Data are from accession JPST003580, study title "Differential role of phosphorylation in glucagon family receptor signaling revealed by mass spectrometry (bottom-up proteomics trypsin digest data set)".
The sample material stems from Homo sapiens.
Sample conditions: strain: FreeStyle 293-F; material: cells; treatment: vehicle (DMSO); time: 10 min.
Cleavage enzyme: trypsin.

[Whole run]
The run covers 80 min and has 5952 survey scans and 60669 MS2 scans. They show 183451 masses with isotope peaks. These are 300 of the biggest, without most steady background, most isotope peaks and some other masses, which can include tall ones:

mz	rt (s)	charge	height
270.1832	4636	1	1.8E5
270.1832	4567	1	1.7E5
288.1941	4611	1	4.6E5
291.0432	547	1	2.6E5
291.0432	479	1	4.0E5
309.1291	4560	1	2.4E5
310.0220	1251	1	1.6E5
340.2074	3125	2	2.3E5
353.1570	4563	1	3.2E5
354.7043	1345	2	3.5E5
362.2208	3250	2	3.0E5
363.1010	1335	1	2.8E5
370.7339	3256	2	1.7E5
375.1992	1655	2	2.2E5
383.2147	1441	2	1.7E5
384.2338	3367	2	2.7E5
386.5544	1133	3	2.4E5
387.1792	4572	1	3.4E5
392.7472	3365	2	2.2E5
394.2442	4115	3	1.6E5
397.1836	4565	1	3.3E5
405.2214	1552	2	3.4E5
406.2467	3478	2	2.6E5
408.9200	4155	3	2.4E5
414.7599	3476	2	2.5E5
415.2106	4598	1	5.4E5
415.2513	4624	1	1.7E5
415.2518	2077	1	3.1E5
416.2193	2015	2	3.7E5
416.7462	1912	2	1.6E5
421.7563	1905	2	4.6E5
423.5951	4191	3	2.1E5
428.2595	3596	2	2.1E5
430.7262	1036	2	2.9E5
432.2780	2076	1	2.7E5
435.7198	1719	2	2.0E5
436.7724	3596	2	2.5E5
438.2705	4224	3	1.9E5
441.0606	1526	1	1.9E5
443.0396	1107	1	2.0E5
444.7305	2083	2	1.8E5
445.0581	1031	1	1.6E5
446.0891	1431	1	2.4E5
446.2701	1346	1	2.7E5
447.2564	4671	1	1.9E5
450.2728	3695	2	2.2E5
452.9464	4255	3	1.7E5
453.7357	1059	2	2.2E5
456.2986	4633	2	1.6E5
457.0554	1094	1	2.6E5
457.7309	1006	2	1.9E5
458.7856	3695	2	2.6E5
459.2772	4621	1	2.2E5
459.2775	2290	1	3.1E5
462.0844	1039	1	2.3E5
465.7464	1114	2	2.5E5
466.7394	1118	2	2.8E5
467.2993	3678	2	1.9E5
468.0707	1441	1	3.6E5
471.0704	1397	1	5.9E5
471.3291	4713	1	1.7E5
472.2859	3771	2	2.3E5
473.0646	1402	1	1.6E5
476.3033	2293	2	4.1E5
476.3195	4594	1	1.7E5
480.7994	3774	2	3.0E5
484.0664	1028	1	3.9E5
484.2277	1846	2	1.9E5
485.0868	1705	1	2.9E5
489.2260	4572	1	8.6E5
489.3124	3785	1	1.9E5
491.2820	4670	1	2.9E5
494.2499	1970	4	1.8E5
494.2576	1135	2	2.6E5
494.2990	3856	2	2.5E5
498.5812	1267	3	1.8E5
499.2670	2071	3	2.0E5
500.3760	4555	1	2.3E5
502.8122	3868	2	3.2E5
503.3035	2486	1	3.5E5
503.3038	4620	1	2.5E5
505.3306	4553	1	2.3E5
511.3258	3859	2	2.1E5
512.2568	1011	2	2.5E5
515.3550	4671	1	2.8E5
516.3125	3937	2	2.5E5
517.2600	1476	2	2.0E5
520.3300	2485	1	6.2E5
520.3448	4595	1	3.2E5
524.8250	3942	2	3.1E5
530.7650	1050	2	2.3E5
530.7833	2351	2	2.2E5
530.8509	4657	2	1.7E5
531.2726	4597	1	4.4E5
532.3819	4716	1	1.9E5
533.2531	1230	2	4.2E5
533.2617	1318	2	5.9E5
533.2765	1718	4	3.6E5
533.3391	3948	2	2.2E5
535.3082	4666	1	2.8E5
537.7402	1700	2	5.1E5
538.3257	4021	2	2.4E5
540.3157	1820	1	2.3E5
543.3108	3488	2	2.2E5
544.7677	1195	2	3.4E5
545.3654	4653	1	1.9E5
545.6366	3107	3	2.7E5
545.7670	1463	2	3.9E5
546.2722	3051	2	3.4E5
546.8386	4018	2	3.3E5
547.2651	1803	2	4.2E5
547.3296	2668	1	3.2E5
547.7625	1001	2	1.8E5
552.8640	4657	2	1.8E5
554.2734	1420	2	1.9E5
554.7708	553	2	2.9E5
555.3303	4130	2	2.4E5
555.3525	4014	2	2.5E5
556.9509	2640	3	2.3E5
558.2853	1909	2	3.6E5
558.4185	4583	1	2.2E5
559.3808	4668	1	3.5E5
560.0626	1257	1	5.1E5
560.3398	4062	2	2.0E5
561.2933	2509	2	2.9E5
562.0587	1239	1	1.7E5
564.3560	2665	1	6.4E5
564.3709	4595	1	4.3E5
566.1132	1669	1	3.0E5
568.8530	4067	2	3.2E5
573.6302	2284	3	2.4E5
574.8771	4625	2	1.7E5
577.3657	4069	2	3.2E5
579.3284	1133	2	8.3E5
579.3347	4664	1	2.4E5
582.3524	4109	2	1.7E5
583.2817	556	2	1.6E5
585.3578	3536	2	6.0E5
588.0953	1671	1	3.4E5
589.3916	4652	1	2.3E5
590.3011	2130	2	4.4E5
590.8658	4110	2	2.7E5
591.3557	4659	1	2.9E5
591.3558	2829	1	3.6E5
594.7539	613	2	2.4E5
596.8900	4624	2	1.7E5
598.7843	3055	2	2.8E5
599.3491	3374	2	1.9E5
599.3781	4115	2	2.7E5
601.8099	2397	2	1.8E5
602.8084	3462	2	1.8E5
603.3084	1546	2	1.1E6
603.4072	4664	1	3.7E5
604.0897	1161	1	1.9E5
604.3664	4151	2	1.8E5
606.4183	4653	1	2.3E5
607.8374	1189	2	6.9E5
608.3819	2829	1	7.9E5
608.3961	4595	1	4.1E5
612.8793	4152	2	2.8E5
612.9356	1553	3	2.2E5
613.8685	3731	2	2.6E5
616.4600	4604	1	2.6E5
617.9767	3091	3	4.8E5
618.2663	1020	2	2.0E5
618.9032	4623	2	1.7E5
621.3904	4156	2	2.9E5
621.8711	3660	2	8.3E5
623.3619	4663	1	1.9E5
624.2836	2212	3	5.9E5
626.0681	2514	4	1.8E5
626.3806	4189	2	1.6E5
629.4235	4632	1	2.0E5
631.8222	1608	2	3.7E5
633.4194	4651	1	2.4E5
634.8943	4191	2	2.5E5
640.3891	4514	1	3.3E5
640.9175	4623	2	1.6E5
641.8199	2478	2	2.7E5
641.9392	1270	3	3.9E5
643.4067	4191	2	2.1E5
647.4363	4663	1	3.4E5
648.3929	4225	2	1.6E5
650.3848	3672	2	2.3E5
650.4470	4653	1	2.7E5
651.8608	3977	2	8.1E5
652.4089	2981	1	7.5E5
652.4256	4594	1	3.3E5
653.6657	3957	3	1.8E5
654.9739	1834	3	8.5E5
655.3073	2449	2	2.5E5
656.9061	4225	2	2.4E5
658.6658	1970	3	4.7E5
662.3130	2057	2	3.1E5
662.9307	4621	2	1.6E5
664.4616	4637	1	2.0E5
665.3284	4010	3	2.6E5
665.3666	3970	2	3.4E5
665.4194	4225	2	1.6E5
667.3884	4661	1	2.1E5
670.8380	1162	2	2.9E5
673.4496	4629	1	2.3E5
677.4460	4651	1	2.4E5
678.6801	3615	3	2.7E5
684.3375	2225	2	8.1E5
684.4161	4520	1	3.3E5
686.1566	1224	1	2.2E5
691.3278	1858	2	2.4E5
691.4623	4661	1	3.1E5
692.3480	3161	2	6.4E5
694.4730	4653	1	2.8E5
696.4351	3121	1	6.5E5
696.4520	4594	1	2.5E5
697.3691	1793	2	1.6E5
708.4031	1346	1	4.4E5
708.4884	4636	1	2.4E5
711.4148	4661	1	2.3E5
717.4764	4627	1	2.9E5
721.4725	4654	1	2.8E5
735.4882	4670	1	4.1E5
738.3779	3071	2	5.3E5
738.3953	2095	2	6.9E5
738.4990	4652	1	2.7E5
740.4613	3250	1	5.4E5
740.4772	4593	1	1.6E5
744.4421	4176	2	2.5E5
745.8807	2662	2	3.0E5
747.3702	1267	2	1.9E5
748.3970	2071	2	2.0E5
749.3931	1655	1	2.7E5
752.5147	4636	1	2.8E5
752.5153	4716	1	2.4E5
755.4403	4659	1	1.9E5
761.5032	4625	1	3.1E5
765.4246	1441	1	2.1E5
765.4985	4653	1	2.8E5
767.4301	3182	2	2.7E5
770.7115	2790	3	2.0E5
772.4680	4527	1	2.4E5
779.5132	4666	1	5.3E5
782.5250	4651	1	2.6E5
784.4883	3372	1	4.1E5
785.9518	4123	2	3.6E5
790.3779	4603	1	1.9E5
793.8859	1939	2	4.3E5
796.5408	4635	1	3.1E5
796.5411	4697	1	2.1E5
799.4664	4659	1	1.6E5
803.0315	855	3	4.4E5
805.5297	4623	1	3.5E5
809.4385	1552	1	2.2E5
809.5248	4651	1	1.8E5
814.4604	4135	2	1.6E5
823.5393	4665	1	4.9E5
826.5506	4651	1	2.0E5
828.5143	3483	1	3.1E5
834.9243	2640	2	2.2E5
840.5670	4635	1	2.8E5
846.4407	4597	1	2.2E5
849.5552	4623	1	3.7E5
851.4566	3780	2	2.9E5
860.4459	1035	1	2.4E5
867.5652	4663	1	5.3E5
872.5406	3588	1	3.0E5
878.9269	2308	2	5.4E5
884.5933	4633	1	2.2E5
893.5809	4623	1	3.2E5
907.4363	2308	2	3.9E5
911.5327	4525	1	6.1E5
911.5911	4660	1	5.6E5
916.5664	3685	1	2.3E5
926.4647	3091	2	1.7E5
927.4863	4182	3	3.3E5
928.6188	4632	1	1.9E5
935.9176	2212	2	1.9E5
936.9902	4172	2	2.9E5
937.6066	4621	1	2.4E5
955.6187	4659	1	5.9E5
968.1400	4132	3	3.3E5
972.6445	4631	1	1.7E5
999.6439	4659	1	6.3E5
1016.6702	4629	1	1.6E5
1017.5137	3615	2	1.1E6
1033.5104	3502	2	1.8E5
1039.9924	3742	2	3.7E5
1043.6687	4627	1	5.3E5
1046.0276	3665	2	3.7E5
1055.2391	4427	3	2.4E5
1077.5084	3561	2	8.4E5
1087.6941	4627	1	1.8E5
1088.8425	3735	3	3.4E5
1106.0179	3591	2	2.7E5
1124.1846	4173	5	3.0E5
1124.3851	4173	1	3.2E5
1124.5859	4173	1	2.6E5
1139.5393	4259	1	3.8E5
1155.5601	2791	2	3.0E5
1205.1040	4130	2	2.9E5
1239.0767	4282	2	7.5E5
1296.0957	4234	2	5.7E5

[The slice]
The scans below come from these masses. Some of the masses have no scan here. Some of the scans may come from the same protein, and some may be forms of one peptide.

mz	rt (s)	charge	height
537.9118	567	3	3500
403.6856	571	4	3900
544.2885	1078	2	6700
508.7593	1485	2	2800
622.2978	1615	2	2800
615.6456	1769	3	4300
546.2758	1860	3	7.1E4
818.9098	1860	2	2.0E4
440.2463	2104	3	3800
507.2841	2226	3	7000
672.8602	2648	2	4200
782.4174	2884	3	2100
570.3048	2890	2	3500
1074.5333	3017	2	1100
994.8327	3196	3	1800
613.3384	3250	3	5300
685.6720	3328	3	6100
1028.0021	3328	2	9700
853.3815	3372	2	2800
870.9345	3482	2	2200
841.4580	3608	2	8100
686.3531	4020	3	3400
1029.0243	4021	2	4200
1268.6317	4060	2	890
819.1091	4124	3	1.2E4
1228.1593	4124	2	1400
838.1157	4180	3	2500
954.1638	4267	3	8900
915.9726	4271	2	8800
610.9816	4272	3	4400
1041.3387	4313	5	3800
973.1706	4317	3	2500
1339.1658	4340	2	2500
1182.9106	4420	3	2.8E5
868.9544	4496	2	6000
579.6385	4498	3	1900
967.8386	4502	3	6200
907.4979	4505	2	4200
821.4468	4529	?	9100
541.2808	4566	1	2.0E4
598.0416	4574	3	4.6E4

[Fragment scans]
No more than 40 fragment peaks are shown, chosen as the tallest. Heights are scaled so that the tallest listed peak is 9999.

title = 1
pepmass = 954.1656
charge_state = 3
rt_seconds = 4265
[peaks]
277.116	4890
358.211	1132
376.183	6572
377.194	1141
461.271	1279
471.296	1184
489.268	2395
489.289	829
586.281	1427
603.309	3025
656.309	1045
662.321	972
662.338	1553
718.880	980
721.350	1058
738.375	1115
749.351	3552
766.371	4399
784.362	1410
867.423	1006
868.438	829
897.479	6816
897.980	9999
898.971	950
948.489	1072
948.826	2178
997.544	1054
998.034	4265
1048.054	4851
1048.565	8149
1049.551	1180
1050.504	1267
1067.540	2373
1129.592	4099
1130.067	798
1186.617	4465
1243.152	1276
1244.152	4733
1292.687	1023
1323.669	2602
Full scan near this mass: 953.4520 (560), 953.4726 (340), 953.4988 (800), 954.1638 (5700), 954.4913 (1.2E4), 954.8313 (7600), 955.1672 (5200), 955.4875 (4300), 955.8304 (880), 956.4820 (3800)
Fragment annotation: 277.116 b2, 358.211 internal-PIF, 376.183 b3, 461.271 a4, 471.296 internal-IPIF, 489.268 b4, 586.281 b5-NH3, 603.309 b5, 656.309 y5, 662.338 y12^2+, 718.880 y13^2+, 738.375 a6, 749.351 b6-NH3, 766.371 b6, 784.362 y7, 867.423 b7, 897.479 y16^2+, 897.980 y16^2+ 13C, 948.489 precursor-NH3^3+, 948.826 precursor-NH3^3+ 13C, 997.544 y18^2+, 1048.054 y19^2+, 1048.565 y19^2+ 13C, 1049.551 b9-H2O, 1050.504 b9-NH3, 1067.540 b9, 1129.592 y20^2+, 1186.617 y21^2+, 1243.152 y22^2+, 1292.687 y23^2+, 1323.669 y12
Peptide: FEVLNYTSIPIFLPEVTIGAHQTDR 0.90
Source protein: NADH dehydrogenase [ubiquinone] 1 alpha subcomplex subunit 10, mitochondrial (NDUFA10, O95299)

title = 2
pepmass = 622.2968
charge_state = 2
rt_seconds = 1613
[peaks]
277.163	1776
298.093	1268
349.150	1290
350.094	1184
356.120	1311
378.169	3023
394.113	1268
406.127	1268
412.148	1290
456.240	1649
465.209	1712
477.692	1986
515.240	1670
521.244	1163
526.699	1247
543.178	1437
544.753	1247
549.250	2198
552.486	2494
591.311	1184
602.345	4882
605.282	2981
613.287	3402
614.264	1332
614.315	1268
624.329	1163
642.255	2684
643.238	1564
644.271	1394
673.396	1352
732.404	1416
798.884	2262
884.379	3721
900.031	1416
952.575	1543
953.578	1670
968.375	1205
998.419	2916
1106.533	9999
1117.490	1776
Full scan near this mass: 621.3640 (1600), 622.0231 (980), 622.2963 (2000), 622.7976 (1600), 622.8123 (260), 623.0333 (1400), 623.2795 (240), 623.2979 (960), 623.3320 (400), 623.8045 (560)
Fragment annotation: 298.093 b2, 378.169 b6^2+, 543.178 b4, 549.250 b9^2+, 602.345 y5, 613.287 precursor-H2O^2+, 642.255 b5, 884.379 b7, 998.419 b8, 1106.533 y9
Peptide: HC(cam)NMVLENVK 0.99
Source protein: Small nuclear ribonucleoprotein Sm D2 (SNRPD2, P62316)

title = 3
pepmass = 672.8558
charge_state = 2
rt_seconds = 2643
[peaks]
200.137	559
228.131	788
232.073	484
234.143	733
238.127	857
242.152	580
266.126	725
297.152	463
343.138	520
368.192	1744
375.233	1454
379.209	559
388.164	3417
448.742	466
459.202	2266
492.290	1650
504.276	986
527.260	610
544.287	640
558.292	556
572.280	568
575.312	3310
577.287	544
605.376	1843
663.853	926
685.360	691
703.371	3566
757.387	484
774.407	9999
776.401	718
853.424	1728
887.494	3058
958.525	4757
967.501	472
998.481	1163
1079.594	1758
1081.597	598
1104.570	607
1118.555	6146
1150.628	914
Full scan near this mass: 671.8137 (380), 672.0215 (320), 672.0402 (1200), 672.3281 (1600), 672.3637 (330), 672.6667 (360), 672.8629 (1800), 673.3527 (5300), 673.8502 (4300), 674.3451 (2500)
Fragment annotation: 234.143 y2, 238.127 a2, 266.126 b2, 379.209 b3, 492.290 b4, 577.287 y5, 605.376 b5, 663.853 precursor-H2O^2+, 853.424 y7, 998.481 b8, 1079.594 y9, 1150.628 y10
Peptide: (cam)-HALIIYDDLSK 0.60; else H(cam)ALIIYDDLSK 0.30
The fragments leave the site open.
Source protein: ATP synthase F(1) complex subunit alpha, mitochondrial (ATP5F1A, P25705)

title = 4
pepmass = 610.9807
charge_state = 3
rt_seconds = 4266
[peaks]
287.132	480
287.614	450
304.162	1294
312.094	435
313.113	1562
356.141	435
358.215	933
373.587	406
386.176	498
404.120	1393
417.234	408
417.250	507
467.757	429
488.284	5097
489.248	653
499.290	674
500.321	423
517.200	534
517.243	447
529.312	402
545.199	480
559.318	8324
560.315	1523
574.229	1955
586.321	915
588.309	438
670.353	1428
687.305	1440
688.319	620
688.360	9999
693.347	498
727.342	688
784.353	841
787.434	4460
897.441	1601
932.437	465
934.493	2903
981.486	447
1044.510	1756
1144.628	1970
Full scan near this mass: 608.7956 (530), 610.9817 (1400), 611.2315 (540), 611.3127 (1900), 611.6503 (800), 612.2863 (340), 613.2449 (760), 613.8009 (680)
Fragment annotation: 287.132 y2-NH3, 304.162 y2, 404.120 internal-DQC(cam), 417.250 y3, 467.757 y8^2+, 488.284 y4, 559.318 y5, 574.229 b5, 586.321 internal-PLFVE, 670.353 y6-H2O, 687.305 b6, 688.360 y6, 784.353 b7, 787.434 y7, 897.441 b8, 934.493 y8, 1044.510 b9, 1144.628 y10
Peptide: GIDQC(cam)IPLFVEAALER 0.99
Source protein: Importin-7 (IPO7, O95373)

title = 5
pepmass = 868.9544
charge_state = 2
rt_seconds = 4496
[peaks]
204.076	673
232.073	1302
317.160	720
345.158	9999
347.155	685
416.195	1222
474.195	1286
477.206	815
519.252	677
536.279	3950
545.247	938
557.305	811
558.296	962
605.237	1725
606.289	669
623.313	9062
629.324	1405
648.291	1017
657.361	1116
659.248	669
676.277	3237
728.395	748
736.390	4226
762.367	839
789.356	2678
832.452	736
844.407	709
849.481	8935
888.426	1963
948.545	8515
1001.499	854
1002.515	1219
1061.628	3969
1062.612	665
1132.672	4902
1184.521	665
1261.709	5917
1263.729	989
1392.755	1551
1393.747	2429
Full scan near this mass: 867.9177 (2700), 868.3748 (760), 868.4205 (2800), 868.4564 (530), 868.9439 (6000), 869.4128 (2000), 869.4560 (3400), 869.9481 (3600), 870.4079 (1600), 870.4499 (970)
Fragment annotation: 204.076 a2, 232.073 b2, 317.160 a3, 345.158 b3, 477.206 internal-SNQF, 519.252 y4-NH3, 536.279 y4, 605.237 b5, 606.289 y5-NH3, 623.313 y5, 676.277 b6, 736.390 y6, 789.356 b7, 832.452 y7-NH3, 849.481 y7, 888.426 b8, 948.545 y8, 1001.499 b9, 1061.628 y9, 1132.672 y10, 1261.709 y11, 1392.755 y12, 1393.747 y12 13C
Peptide: C(cam)ALMEALVLISNQFK 0.99
Source protein: Exportin-5 (XPO5, Q9HAV4)

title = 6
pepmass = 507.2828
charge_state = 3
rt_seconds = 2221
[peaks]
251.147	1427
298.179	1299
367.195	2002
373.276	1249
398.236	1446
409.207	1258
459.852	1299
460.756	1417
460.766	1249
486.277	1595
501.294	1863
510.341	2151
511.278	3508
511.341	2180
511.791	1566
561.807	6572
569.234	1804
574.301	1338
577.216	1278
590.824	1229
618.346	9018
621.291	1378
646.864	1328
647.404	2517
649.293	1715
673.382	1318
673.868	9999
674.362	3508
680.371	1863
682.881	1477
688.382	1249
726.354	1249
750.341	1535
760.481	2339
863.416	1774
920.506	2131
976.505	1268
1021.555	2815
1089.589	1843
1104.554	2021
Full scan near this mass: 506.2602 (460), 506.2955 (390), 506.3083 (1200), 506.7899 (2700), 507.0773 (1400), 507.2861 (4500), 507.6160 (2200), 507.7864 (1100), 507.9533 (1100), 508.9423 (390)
Fragment annotation: none
Peptide: no confident match

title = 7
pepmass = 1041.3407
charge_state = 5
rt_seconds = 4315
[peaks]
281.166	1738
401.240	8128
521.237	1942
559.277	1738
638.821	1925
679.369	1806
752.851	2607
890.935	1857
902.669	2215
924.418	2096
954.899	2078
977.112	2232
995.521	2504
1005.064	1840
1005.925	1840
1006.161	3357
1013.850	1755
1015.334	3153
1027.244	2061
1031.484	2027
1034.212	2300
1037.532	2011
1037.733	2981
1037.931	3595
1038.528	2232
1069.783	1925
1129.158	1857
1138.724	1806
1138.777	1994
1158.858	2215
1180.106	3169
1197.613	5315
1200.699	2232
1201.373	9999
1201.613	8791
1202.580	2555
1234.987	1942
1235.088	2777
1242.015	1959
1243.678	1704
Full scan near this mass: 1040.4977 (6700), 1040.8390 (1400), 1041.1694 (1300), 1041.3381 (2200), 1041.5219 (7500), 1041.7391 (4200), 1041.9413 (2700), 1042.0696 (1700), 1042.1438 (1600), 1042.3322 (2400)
Fragment annotation: none
Peptide: no confident match

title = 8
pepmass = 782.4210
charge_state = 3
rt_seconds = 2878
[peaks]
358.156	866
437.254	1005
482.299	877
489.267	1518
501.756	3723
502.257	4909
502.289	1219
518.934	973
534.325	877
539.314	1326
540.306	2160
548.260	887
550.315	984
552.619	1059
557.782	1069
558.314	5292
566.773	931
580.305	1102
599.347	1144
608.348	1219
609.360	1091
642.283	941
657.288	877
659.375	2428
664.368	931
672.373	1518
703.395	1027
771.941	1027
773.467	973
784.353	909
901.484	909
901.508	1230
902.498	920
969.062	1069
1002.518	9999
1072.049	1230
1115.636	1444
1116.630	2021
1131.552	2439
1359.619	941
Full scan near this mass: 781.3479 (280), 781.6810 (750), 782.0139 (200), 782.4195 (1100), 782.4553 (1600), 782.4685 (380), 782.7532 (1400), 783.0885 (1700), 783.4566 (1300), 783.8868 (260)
Fragment annotation: 437.254 b8^2+, 489.267 y4, 501.756 y9^2+, 540.306 b5-H2O, 558.314 b5, 599.347 b11-NH3^2+, 659.375 b6, 672.373 b12^2+, 703.395 y6, 1002.518 y9, 1115.636 b10, 1131.552 y10
Peptide: (cam)-TLTGKTITLEVEPSDTIENVK 0.35
Source protein: Ubiquitin-ribosomal protein eS31 fusion protein (RPS27A, P62979) (or a close relative), if the peptide is right

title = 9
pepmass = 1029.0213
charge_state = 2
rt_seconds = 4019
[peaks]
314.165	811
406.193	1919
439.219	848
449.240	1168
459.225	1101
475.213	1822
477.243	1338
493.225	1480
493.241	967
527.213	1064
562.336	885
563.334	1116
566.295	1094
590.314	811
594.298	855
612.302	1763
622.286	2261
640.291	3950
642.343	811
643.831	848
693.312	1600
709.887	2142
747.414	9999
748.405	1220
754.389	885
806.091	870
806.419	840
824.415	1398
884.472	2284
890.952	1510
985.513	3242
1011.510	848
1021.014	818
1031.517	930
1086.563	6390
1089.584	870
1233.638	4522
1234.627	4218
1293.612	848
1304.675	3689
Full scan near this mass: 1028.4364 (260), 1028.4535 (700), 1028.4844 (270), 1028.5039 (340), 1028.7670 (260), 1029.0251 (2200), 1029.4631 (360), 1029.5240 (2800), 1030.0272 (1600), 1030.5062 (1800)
Fragment annotation: 406.193 b3, 475.213 b4-H2O, 493.225 b4, 563.334 y4, 612.302 a5, 622.286 b5-H2O, 640.291 b5, 643.831 y11-H2O^2+, 747.414 y6, 806.419 b7-H2O, 824.415 b7, 884.472 y7, 890.952 y15^2+, 985.513 y8, 1086.563 y9, 1233.638 y10, 1304.675 y11
Peptide: YLESFLAFTTHPSQFLR 0.99
Source protein: Exportin-5 (XPO5, Q9HAV4)

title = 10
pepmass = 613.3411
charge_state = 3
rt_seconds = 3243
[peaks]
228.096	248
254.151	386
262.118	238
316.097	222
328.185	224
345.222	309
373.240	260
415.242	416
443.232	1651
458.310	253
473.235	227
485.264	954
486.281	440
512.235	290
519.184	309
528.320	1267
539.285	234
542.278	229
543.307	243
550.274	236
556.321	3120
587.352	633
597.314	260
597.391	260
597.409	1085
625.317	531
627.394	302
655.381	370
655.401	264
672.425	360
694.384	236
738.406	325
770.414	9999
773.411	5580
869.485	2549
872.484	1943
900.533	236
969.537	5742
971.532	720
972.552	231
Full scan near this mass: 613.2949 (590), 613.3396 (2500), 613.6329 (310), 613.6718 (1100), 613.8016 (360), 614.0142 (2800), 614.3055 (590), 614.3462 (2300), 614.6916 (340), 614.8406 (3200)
Fragment annotation: 254.151 internal-PVG, 328.185 internal-IVD, 345.222 y3, 415.242 a4, 443.232 b4, 458.310 y4, 485.264 y9^2+, 512.235 internal-PVGEE, 539.285 b5-NH3, 556.321 b5, 587.352 y5, 625.317 internal-PVGEEL, 627.394 a6, 655.381 b6, 738.406 b14-H2O^2+, 770.414 b7, 773.411 y7, 869.485 b8, 872.484 y8, 969.537 y9
Peptide: (cam)-RTGAIVDVPVGEELLGR 0.70
Source protein: ATP synthase F(1) complex subunit alpha, mitochondrial (ATP5F1A, P25705), if the peptide is right

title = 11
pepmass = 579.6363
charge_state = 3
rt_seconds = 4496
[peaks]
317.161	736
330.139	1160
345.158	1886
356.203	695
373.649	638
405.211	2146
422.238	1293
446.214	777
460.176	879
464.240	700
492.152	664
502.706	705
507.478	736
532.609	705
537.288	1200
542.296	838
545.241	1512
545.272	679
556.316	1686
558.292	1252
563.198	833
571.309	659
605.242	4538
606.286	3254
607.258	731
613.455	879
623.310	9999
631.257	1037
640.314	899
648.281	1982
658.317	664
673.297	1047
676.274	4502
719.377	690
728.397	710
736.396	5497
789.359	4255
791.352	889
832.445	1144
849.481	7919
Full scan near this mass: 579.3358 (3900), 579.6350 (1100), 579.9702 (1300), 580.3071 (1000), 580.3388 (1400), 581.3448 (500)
Same neutral mass as scan 5, in a different charge state and at about the same time. Recurring here: scan 5's b3, b5, b6, b7, y5, y6 and y7.
Fragment annotation: 317.161 a3, 330.139 internal-SNQ, 345.158 b3, 405.211 y3-NH3, 422.238 y3, 605.242 b5, 606.286 y5-NH3, 623.310 y5, 648.281 a6, 676.274 b6, 719.377 y6-NH3, 736.396 y6, 789.359 b7, 832.445 y7-NH3, 849.481 y7
Peptide: C(cam)ALMEALVLISNQFK 0.99
Source protein: Exportin-5 (XPO5, Q9HAV4)

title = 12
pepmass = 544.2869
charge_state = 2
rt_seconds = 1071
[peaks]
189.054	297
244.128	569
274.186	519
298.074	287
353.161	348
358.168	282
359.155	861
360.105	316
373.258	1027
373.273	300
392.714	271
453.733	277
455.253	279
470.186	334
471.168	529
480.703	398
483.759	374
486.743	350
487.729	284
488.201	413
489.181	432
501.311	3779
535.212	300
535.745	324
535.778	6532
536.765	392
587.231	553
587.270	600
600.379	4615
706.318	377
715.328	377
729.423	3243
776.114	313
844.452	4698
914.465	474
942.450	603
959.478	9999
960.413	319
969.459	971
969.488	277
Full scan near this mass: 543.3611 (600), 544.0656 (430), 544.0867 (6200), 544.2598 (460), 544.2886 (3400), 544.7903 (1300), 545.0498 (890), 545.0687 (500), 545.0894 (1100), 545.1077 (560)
Fragment annotation: 244.128 b2, 274.186 y2, 358.168 b6^2+, 359.155 b3, 360.105 internal-DDE, 373.258 y3, 470.186 b4-H2O, 471.168 b4-NH3, 488.201 b4, 501.311 y4, 535.778 precursor-NH3^2+, 587.270 b5, 600.379 y5, 715.328 b6, 729.423 y6, 844.452 y7, 942.450 y8-NH3, 959.478 y8
Peptide: KDDEVQVVR 0.99
Source protein: Large ribosomal subunit protein uL24 (RPL26, P61254) (or a close relative)

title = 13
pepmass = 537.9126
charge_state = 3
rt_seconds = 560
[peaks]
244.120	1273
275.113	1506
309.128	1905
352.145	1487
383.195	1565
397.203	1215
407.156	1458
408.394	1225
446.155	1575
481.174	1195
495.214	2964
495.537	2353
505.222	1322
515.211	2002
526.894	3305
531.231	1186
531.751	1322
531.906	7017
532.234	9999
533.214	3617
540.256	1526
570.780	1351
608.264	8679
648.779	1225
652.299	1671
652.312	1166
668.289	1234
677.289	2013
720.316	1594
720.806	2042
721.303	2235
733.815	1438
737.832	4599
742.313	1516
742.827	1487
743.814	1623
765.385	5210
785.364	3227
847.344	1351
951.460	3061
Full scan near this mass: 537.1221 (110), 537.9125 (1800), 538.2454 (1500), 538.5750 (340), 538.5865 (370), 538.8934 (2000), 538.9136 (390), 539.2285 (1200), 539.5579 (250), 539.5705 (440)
Fragment annotation: 309.128 b3, 383.195 y6^2+, 397.203 y3, 495.214 y4-NH3, 505.222 a5, 515.211 b5-H2O, 531.751 y9-NH3^2+, 531.906 precursor-H2O^3+, 532.234 precursor-NH3^3+, 533.214 b5, 540.256 y9^2+, 608.264 b11^2+, 652.299 y11^2+, 737.832 y13^2+, 765.385 y6, 847.344 b8, 951.460 y8
Peptide: HGNSHQGEPRDYSK 0.90
Source protein: Keratin, type I cytoskeletal 10 (KRT10, P13645) (or a close relative), a common contaminant

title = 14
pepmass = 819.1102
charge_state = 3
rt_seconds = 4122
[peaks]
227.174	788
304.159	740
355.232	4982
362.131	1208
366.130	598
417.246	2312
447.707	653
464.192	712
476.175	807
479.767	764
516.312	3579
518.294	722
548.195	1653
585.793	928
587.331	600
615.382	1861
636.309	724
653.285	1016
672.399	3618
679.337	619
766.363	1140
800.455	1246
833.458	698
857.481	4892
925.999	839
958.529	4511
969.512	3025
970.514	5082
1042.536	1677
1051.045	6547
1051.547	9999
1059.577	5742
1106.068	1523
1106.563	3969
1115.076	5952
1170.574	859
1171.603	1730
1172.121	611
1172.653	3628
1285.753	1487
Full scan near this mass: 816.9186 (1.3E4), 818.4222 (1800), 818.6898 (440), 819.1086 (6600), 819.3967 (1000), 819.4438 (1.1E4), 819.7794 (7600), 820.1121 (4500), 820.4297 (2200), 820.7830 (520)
Fragment annotation: 227.174 b2, 304.159 y2, 355.232 b3, 366.130 internal-YSD, 417.246 y3, 479.767 y9^2+, 516.312 y4, 518.294 b4, 585.793 b10^2+, 615.382 y5, 672.399 y6, 800.455 y7, 857.481 y8, 925.999 y17^2+, 958.529 y9, 969.512 y18^2+, 970.514 b18^2+, 1042.536 y10-NH3, 1051.045 y19^2+, 1051.547 y19^2+ 13C, 1059.577 y10, 1106.068 y20-H2O^2+, 1106.563 y20-NH3^2+, 1115.076 y20^2+, 1170.574 b10, 1171.603 y21^2+, 1172.653 y11, 1285.753 y12
Peptide: LLQYSDALEHLLTTGQGVVLER 0.99
Source protein: NADH dehydrogenase [ubiquinone] 1 alpha subcomplex subunit 10, mitochondrial (NDUFA10, O95299)

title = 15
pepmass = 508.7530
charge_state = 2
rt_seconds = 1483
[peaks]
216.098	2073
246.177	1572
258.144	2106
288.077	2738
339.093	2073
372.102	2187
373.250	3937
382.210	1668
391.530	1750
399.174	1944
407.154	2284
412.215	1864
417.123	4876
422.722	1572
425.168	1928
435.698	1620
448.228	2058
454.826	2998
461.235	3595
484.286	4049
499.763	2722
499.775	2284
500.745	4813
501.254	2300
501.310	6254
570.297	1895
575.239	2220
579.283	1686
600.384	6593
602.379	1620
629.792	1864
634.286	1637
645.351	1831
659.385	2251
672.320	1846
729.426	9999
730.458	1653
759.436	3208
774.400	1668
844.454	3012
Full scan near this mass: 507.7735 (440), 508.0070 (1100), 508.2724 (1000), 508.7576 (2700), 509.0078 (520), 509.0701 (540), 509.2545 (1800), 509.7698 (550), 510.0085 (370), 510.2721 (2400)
Against scan 12, this peptide measures about 71.07 Da lighter. The peaks in common include that scan's y3, y4, y5, y6 and y7. Shifted by that mass: that scan's b4 to 417.123 (b3 here).
Fragment annotation: 288.077 b2, 373.250 y3, 417.123 b3, 422.722 y7^2+, 484.286 y4-NH3, 501.310 y4, 600.384 y5, 729.426 y6, 844.454 y7
Peptide: (cam)-DDEVQVVR 0.85
Source protein: Large ribosomal subunit protein uL24 (RPL26, P61254) (or a close relative)

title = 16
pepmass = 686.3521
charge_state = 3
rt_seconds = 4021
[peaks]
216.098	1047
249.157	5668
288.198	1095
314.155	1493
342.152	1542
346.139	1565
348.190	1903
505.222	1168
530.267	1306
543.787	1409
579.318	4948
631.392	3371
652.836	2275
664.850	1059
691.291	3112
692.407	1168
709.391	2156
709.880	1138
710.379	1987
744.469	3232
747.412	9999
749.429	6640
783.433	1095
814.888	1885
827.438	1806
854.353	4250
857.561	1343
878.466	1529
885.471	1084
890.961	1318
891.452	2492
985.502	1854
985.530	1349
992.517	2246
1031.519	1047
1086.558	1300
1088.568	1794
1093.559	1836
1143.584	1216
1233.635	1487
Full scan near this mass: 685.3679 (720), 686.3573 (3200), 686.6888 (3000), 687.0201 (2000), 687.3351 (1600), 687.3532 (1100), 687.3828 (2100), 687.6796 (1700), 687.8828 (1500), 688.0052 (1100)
Same neutral mass as scan 9, in a different charge state and at about the same time. The peaks in common include scan 9's y6, y8, y9, y10 and y15^2+.
Fragment annotation: 249.157 a2, 288.198 y2, 348.190 internal-SFL, 543.787 y9^2+, 652.836 y11^2+, 709.391 y12^2+, 747.412 y6, 890.961 y15^2+, 985.530 y8, 1086.558 y9, 1233.635 y10
Peptide: YLESFLAFTTHPSQFLR 0.99
Source protein: Exportin-5 (XPO5, Q9HAV4)

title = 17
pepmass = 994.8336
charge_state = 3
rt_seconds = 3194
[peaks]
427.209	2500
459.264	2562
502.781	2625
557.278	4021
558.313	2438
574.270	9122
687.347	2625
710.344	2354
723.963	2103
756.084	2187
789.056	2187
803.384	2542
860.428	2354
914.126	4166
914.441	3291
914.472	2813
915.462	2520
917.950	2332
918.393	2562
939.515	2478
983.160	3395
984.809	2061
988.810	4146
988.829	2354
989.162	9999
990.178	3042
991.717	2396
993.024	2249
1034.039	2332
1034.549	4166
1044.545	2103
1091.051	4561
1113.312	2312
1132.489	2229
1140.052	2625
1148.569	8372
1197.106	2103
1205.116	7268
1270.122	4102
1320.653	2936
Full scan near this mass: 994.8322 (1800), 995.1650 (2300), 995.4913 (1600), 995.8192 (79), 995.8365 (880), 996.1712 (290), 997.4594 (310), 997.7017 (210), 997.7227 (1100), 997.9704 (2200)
Fragment annotation: 574.270 b5, 687.347 b6, 914.126 y23^3+, 988.829 precursor-H2O^3+, 989.162 precursor-NH3^3+, 1034.039 y17^2+, 1034.549 y17^2+ 13C, 1091.051 y18^2+, 1140.052 y19-NH3^2+, 1148.569 y19^2+, 1205.116 y20^2+
Peptide: ELTTEIDNNIEQ(deam)ISSYKSEITELRR 0.25; else ELTTEIDNN(deam)IEQISSYKSEITELRR 0.20
The fragments leave the site open.
Source protein: Keratin, type I cytoskeletal 10 (KRT10, P13645) (or a close relative), a common contaminant, if the peptide is right

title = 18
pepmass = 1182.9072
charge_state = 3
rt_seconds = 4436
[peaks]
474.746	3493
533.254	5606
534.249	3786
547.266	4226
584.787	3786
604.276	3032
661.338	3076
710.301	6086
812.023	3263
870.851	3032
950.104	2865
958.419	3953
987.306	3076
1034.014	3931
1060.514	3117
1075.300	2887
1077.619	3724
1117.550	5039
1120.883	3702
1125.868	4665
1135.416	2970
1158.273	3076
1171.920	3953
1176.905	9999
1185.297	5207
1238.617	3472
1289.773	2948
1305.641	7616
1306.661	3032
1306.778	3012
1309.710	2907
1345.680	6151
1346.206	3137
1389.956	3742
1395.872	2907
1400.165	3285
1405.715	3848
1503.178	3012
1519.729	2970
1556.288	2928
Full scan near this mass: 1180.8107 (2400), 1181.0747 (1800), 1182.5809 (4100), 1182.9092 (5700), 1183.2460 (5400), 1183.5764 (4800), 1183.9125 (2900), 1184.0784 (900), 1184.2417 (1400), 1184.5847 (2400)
Fragment annotation: 547.266 y8^2+, 710.301 b7, 958.419 b9, 1117.550 y19^2+, 1176.905 precursor-H2O^3+, 1238.617 y21^2+, 1345.680 y23^2+
Peptide: ATYATSDFTLLELNNAANPAFN(deam)LFWAGWDRR 0.20; else ATYATSDFTLLELNN(deam)AANPAFNLFWAGWDRR 0.10; else ATYATSDFTLLELN(deam)NAANPAFNLFWAGWDRR 0.10; else ATYATSDFTLLELNNAAN(deam)PAFNLFWAGWDRR 0.10
The fragments leave the site open.
Source protein: Protease 1 (P15636, Achromobacter lyticus), a common contaminant, if the peptide is right

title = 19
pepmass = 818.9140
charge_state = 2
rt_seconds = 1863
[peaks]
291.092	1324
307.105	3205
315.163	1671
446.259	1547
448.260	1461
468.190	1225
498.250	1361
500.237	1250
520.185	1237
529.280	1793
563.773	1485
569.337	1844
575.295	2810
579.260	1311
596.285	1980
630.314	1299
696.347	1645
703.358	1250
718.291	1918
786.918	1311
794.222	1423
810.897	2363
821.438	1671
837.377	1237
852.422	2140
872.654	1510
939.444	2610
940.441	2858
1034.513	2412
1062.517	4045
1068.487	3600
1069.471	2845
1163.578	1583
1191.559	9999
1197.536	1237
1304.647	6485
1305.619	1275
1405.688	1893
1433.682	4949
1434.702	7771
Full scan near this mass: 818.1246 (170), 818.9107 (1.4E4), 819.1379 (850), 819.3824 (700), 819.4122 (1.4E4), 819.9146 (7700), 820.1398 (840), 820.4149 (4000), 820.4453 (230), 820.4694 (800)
Fragment annotation: 315.163 y3-H2O, 446.259 y4, 569.337 b5, 575.295 y5, 596.285 b10^2+, 852.422 y7, 939.444 y8, 940.441 y8 13C, 1062.517 b9, 1068.487 y9, 1191.559 b10, 1197.536 y10, 1304.647 b11, 1405.688 a12, 1433.682 b12
Peptide: VRALEESNYELEGK 0.99
Source protein: Keratin, type I cytoskeletal 10 (KRT10, P13645) (or a close relative), a common contaminant

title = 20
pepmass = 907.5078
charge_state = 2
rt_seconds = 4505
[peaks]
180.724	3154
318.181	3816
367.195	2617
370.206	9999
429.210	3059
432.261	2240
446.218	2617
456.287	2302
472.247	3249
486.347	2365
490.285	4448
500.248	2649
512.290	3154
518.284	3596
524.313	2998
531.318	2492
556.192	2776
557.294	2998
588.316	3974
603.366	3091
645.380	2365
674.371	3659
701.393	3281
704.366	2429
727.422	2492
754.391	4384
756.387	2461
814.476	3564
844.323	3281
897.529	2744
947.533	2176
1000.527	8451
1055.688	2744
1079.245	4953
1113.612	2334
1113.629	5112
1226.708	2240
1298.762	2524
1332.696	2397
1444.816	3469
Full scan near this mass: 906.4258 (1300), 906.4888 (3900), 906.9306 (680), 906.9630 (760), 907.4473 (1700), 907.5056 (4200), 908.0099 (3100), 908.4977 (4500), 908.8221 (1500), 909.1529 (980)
Fragment annotation: 318.181 internal-VFA, 370.206 b4, 500.248 b5-NH3, 524.313 y4, 588.316 b6, 701.393 b7, 754.391 y6, 814.476 b8, 1000.527 y8, 1113.612 y9, 1226.708 y10, 1444.816 y12
Peptide: AAQVFALLFVTEYLTK 0.90
Source protein: Exportin-T (XPOT, O43592)

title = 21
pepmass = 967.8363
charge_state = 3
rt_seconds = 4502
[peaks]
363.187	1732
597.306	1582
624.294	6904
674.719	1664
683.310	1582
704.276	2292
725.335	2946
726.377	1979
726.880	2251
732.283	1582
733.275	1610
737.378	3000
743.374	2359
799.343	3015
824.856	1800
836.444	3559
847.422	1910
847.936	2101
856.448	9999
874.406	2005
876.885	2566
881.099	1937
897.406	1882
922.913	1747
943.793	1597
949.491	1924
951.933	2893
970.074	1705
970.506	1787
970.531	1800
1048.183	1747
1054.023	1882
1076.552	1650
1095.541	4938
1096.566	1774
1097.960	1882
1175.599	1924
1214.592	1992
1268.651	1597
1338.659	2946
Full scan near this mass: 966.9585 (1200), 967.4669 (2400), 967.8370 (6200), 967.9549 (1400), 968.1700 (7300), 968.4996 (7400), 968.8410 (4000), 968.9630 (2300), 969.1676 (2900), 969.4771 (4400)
Fragment annotation: 363.187 y3, 597.306 b5-NH3, 624.294 y5, 726.377 b13^2+, 726.880 b13^2+ 13C, 737.378 y6, 743.374 b6, 836.444 y7, 856.448 b7, 949.491 y8-H2O, 1095.541 y9, 1338.659 b12
Peptide: TLNREEIPVNDGIELLQMVLNFDTK 0.90
Source protein: Exportin-5 (XPO5, Q9HAV4)

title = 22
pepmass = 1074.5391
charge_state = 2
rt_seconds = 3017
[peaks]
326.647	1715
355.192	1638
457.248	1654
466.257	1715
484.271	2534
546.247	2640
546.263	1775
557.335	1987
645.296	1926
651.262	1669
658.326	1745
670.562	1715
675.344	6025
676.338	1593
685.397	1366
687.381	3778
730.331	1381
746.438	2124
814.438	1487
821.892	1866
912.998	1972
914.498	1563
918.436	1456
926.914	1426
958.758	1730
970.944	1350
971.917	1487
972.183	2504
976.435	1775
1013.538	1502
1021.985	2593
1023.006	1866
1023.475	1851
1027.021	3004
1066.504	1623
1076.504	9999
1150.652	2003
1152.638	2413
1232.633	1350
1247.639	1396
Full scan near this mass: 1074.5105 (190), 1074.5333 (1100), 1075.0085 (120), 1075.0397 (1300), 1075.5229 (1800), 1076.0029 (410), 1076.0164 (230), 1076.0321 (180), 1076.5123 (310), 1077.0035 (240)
Fragment annotation: 466.257 b5-H2O, 484.271 b5, 557.335 y5, 685.397 y6, 814.438 y7, 1013.538 y9, 1247.639 y11
Peptide: LPSSVLC(cam)GSSFQAEQPITAR 0.90
Source protein: Fanconi anemia group A protein (FANCA, O15360)

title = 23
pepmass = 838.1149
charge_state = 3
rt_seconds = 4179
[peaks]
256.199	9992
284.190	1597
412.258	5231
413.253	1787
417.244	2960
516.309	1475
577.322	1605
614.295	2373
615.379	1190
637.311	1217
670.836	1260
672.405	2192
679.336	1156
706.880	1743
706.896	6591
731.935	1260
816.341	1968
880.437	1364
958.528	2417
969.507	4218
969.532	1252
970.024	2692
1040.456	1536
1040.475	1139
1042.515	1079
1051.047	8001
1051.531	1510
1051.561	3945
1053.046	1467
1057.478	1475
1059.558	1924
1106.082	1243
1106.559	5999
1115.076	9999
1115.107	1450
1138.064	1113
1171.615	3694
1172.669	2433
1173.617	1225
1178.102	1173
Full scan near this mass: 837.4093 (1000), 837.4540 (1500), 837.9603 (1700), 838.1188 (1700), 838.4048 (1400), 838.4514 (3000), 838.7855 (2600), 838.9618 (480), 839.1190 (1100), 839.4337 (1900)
Against scan 14, this peptide measures about 57.01 Da heavier. Recurring here: scan 14's y5, y6, y9, y11, y18^2+, y19^2+, y20^2+ and y21^2+. Moved by the same mass, divided by the ion's charge: that scan's b10^2+ to 614.295.
Fragment annotation: 256.199 a2, 412.258 b3, 417.244 y3, 516.309 y4, 614.295 b10^2+, 615.379 y5, 670.836 b11^2+, 672.405 y6, 958.528 y9, 969.507 y18^2+, 1051.047 y19^2+, 1106.082 y20-H2O^2+, 1106.559 y20-NH3^2+, 1115.076 y20^2+, 1171.615 y21^2+, 1172.669 y11
Peptide: (cam)-LLQYSDALEHLLTTGQGVVLER 0.90
Source protein: NADH dehydrogenase [ubiquinone] 1 alpha subcomplex subunit 10, mitochondrial (NDUFA10, O95299)

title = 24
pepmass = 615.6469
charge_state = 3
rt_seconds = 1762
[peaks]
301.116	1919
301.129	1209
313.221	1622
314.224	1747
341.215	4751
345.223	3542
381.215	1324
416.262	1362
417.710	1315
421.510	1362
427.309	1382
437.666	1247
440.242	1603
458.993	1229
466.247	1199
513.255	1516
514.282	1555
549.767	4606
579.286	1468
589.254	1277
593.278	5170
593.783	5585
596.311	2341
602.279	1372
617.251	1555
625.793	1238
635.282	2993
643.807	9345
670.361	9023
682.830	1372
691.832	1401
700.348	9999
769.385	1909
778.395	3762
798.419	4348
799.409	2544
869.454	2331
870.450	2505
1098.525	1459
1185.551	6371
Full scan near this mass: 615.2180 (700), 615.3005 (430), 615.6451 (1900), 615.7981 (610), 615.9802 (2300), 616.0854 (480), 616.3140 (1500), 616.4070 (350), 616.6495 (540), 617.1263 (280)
Fragment annotation: none
Peptide: no peptide assigned

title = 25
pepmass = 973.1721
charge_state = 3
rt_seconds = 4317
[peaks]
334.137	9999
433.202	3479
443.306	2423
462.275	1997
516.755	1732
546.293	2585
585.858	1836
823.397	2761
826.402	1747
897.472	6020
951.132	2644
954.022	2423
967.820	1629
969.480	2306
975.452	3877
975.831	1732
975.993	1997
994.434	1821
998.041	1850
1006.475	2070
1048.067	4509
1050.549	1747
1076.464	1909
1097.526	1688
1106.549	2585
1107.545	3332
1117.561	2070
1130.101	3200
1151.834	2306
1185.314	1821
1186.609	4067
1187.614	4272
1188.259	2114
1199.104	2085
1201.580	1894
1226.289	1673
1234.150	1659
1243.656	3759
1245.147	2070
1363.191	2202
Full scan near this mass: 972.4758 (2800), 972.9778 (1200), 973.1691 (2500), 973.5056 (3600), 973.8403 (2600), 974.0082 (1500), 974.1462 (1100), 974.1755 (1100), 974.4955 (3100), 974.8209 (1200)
Fragment annotation: 334.137 b2, 433.202 b3, 546.293 b4, 823.397 b6, 897.472 y16^2+, 954.022 y17^2+, 994.434 b8-NH3, 1048.067 y19^2+, 1106.549 b9-H2O, 1107.545 b9-NH3, 1186.609 y21^2+, 1234.150 y22-H2O^2+, 1363.191 b24-H2O^2+
Peptide: (cam)-FEVLNYTSIPIFLPEVTIGAHQTDR 0.35
Source protein: NADH dehydrogenase [ubiquinone] 1 alpha subcomplex subunit 10, mitochondrial (NDUFA10, O95299), if the peptide is right

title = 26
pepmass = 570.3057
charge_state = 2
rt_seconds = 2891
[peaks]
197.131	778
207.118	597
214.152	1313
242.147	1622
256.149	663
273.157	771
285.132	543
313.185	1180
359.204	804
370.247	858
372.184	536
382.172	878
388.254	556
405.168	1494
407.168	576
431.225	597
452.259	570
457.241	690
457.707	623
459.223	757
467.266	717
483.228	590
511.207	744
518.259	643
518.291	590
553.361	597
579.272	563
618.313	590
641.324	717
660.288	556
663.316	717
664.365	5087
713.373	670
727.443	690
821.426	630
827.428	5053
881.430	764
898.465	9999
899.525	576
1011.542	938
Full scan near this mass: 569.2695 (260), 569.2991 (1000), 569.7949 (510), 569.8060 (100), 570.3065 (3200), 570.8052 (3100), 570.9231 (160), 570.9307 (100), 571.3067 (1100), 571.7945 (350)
Fragment annotation: 214.152 a2, 242.147 b2, 313.185 b3, 382.172 internal-AYF, 388.254 y3, 518.259 internal-FEQL, 664.365 y5, 827.428 y6, 881.430 y7-NH3, 898.465 y7, 1011.542 y8
Peptide: (cam)-ALAYFEQLK 0.80
Source protein: Exportin-T (XPOT, O43592), if the peptide is right

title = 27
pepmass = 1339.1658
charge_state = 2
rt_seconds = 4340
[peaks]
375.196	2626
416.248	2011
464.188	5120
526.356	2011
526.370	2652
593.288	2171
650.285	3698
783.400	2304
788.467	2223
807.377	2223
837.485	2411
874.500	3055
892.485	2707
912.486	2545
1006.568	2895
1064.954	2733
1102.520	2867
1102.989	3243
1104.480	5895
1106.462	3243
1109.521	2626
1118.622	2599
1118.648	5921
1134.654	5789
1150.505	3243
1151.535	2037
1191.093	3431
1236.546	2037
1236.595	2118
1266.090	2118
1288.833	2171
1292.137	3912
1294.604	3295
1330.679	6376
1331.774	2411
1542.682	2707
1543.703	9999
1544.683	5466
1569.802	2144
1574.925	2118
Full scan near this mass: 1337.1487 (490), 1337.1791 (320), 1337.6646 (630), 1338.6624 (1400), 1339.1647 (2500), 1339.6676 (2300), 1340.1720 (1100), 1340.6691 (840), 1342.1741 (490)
Fragment annotation: 464.188 y3, 526.356 b5, 874.500 b8, 1104.480 y8, 1134.654 b10, 1330.679 precursor-NH3^2+, 1543.703 y12
Peptide: LVSLIFNSFLPVNQ(deam)PEEVWC(cam)ER 0.30; else LVSLIFNSFLPVN(deam)QPEEVWC(cam)ER 0.25
The fragments leave the site open.
Source protein: Condensin-2 complex subunit G2 (NCAPG2, Q86XI2), if the peptide is right

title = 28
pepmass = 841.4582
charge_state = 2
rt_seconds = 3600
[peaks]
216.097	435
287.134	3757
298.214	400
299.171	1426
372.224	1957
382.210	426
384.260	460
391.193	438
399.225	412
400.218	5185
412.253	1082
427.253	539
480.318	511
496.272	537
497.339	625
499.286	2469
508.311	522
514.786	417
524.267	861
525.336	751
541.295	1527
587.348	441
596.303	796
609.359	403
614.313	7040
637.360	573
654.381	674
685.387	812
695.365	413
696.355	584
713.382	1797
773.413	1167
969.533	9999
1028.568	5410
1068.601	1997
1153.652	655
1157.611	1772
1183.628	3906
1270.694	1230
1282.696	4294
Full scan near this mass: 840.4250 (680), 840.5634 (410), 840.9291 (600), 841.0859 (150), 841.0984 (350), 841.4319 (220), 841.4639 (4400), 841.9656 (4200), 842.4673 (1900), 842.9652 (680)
Fragment annotation: 216.097 b2, 287.134 b3, 372.224 a4, 382.210 b4-H2O, 399.225 internal-AIVD, 400.218 b4, 427.253 internal-IVDV, 499.286 b5, 587.348 y5, 596.303 b6-H2O, 614.313 b6, 685.387 a7, 695.365 b7-H2O, 713.382 b7, 773.413 y7, 969.533 y9, 1068.601 y10, 1183.628 y11, 1282.696 y12
Peptide: (cam)-TGAIVDVPVGEELLGR 0.65
Source protein: ATP synthase F(1) complex subunit alpha, mitochondrial (ATP5F1A, P25705), if the peptide is right

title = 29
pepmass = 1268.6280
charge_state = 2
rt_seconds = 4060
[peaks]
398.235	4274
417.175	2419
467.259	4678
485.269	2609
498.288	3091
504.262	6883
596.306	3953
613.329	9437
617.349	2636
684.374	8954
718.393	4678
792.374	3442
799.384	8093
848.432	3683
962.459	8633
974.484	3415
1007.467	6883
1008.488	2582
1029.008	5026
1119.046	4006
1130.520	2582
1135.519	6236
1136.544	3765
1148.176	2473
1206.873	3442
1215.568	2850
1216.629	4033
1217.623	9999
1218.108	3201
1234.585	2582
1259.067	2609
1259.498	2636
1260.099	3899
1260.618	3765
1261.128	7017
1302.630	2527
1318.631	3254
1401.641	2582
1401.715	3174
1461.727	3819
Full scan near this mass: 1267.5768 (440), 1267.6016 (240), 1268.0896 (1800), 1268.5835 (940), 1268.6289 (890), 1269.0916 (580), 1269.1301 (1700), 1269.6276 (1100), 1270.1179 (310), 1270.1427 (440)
Fragment annotation: 398.235 b4, 467.259 b5-H2O, 485.269 b5, 504.262 y4, 596.306 b6-NH3, 613.329 b6, 617.349 y5, 684.374 b7, 718.393 y6, 799.384 b8, 962.459 b9, 1007.467 y8, 1135.519 y9, 1234.585 y10, 1260.099 precursor-NH3^2+, 1401.715 b13, 1461.727 y12
Peptide: (cam)-AGVLSQADYLNLVQC(cam)ETLEDLK 0.75
Source protein: V-type proton ATPase subunit d 1 (ATP6V0D1, P61421), if the peptide is right

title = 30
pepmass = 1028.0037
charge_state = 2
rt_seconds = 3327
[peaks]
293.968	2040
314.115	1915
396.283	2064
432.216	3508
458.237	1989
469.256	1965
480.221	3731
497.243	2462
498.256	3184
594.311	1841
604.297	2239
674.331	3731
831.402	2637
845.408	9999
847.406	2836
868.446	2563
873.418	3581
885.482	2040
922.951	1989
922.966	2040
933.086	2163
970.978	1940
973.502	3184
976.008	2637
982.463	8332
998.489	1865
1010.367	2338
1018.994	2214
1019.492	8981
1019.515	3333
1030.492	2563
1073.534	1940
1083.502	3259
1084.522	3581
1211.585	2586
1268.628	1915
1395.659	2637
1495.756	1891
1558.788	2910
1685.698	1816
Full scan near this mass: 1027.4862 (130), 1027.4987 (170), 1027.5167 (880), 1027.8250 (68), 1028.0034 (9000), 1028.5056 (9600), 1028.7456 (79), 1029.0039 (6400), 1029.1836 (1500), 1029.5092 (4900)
Fragment annotation: 432.216 y3, 469.256 a4, 480.221 b4-NH3, 497.243 b4, 845.408 y7, 970.978 y16^2+, 982.463 y8, 1018.994 precursor-H2O^2+, 1019.492 precursor-NH3^2+, 1073.534 b9, 1083.502 y9
Peptide: NPVWYQALTHGLNEEQR 0.90
Source protein: Importin-7 (IPO7, O95373)

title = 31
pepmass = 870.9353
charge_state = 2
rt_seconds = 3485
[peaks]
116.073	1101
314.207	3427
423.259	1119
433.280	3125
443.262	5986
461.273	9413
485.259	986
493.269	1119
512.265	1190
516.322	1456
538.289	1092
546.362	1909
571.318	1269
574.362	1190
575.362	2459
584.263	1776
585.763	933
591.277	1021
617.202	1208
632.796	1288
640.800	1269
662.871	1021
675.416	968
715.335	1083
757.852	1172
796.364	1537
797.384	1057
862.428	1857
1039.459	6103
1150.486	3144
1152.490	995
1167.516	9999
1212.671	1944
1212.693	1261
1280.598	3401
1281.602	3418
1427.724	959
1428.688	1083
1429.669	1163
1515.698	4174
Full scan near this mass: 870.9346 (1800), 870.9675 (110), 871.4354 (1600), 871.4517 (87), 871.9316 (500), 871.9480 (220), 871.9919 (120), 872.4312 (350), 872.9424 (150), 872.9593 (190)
Fragment annotation: 314.207 b3, 423.259 y3, 433.280 a4, 443.262 b4-H2O, 461.273 b4, 538.289 y4, 546.362 a5, 574.362 b5, 584.263 y9^2+, 640.800 y10^2+, 757.852 y12^2+, 796.364 y6, 862.428 precursor-NH3^2+, 1039.459 y8, 1150.486 y9-NH3, 1167.516 y9, 1280.598 y10, 1281.602 y10 13C
Peptide: ILSFIQDQEEDYLK 0.99
Source protein: Condensin-2 complex subunit G2 (NCAPG2, Q86XI2)

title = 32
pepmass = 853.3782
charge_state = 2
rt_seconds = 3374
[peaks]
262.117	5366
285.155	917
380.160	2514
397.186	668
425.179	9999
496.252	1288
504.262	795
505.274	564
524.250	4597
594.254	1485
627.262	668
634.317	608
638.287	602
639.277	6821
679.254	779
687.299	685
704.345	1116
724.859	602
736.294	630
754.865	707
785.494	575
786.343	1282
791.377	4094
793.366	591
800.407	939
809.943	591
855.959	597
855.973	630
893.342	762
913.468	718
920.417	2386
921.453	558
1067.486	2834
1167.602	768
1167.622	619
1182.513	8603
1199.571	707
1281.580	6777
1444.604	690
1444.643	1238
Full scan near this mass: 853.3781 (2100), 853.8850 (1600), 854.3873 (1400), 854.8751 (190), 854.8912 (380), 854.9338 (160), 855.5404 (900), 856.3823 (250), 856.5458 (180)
Fragment annotation: 262.117 b2, 397.186 a3, 425.179 b3, 496.252 a4, 504.262 y4, 524.250 b4, 639.277 b5, 704.345 y6, 786.343 b6, 791.377 y7, 920.417 y8, 1067.486 y9, 1182.513 y10, 1281.580 y11, 1444.643 y12
Peptide: (cam)-FGYVDFESAEDLEK 0.75
Source protein: Nucleolin (NCL, P19338), if the peptide is right

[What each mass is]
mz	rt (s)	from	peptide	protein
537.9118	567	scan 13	HGNSHQGEPRDYSK	KRT10 (or a close relative), a contaminant
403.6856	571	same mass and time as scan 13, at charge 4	HGNSHQGEPRDYSK	KRT10 (or a close relative), a contaminant
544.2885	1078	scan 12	KDDEVQVVR	RPL26 (or a close relative)
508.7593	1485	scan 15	(cam)-DDEVQVVR	RPL26 (or a close relative)
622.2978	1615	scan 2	HC(cam)NMVLENVK	SNRPD2
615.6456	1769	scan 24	unknown	-
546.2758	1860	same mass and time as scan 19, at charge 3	VRALEESNYELEGK	KRT10 (or a close relative), a contaminant
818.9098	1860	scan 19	VRALEESNYELEGK	KRT10 (or a close relative), a contaminant
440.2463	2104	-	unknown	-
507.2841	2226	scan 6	unknown	-
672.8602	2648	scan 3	(cam)-HALIIYDDLSK (site uncertain)	ATP5F1A
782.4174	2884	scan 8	(cam)-TLTGKTITLEVEPSDTIENVK (only a guess)	RPS27A (or a close relative), if the peptide is right
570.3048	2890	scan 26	(cam)-ALAYFEQLK (uncertain)	XPOT, if the peptide is right
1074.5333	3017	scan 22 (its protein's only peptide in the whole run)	LPSSVLC(cam)GSSFQAEQPITAR	FANCA (rests on one peptide)
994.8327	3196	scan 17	ELTTEIDNNIEQ(deam)ISSYKSEITELRR (only a guess)	KRT10 (or a close relative), a contaminant, if the peptide is right
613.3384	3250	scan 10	(cam)-RTGAIVDVPVGEELLGR (uncertain)	ATP5F1A, if the peptide is right
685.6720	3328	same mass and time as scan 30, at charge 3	NPVWYQALTHGLNEEQR	IPO7
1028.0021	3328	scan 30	NPVWYQALTHGLNEEQR	IPO7
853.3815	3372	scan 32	(cam)-FGYVDFESAEDLEK (uncertain)	NCL, if the peptide is right
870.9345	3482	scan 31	ILSFIQDQEEDYLK	NCAPG2
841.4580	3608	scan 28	(cam)-TGAIVDVPVGEELLGR (uncertain)	ATP5F1A, if the peptide is right
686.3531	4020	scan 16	YLESFLAFTTHPSQFLR	XPO5
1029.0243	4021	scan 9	YLESFLAFTTHPSQFLR	XPO5
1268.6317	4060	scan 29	(cam)-AGVLSQADYLNLVQC(cam)ETLEDLK (uncertain)	ATP6V0D1, if the peptide is right
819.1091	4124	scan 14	LLQYSDALEHLLTTGQGVVLER	NDUFA10
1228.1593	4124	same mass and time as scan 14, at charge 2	LLQYSDALEHLLTTGQGVVLER	NDUFA10
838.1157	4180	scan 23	(cam)-LLQYSDALEHLLTTGQGVVLER	NDUFA10
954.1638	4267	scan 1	FEVLNYTSIPIFLPEVTIGAHQTDR	NDUFA10
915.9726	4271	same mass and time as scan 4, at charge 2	GIDQC(cam)IPLFVEAALER	IPO7
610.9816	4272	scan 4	GIDQC(cam)IPLFVEAALER	IPO7
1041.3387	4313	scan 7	unknown	-
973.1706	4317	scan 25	(cam)-FEVLNYTSIPIFLPEVTIGAHQTDR (only a guess)	NDUFA10, if the peptide is right
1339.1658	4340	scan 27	LVSLIFNSFLPVNQ(deam)PEEVWC(cam)ER (only a guess)	NCAPG2, if the peptide is right
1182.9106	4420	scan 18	ATYATSDFTLLELNNAANPAFN(deam)LFWAGWDRR (only a guess)	Protease 1 (P15636) of Achromobacter lyticus, a contaminant, if the peptide is right
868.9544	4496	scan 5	C(cam)ALMEALVLISNQFK	XPO5
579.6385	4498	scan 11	C(cam)ALMEALVLISNQFK	XPO5
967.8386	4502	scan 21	TLNREEIPVNDGIELLQMVLNFDTK	XPO5
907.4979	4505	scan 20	AAQVFALLFVTEYLTK	XPOT
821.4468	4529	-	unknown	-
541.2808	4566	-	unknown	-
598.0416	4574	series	probably a PEG-type polymer or detergent, one of a series with steps of C2H4O	-

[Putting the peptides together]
- Scans 1, 14 and 23: 2 peptides of NADH dehydrogenase [ubiquinone] 1 alpha subcomplex subunit 10, mitochondrial (NDUFA10, O95299). These scans cover residues 140-161 and 302-326 of its 355 residues. Scan 25 may belong here too.
- Scans 4 and 30: 2 peptides of Importin-7 (IPO7, O95373). These scans cover residues 753-768 and 973-989 of its 1038 residues.
- Scans 5, 9, 11, 16 and 21: 3 peptides of Exportin-5 (XPO5, Q9HAV4). These scans cover residues 352-368, 520-544 and 646-660 of its 1204 residues.
- Scans 12 and 15: 2 peptides of Large ribosomal subunit protein uL24 (RPL26, P61254). These scans cover residues 51-59 of its 145 residues. Each could also come from a close relative.
- Scans 13 and 19: 2 peptides of Keratin, type I cytoskeletal 10 (KRT10, P13645), a common contaminant. These scans cover residues 164-177 and 185-198 of its 584 residues. Scan 17 may belong here too.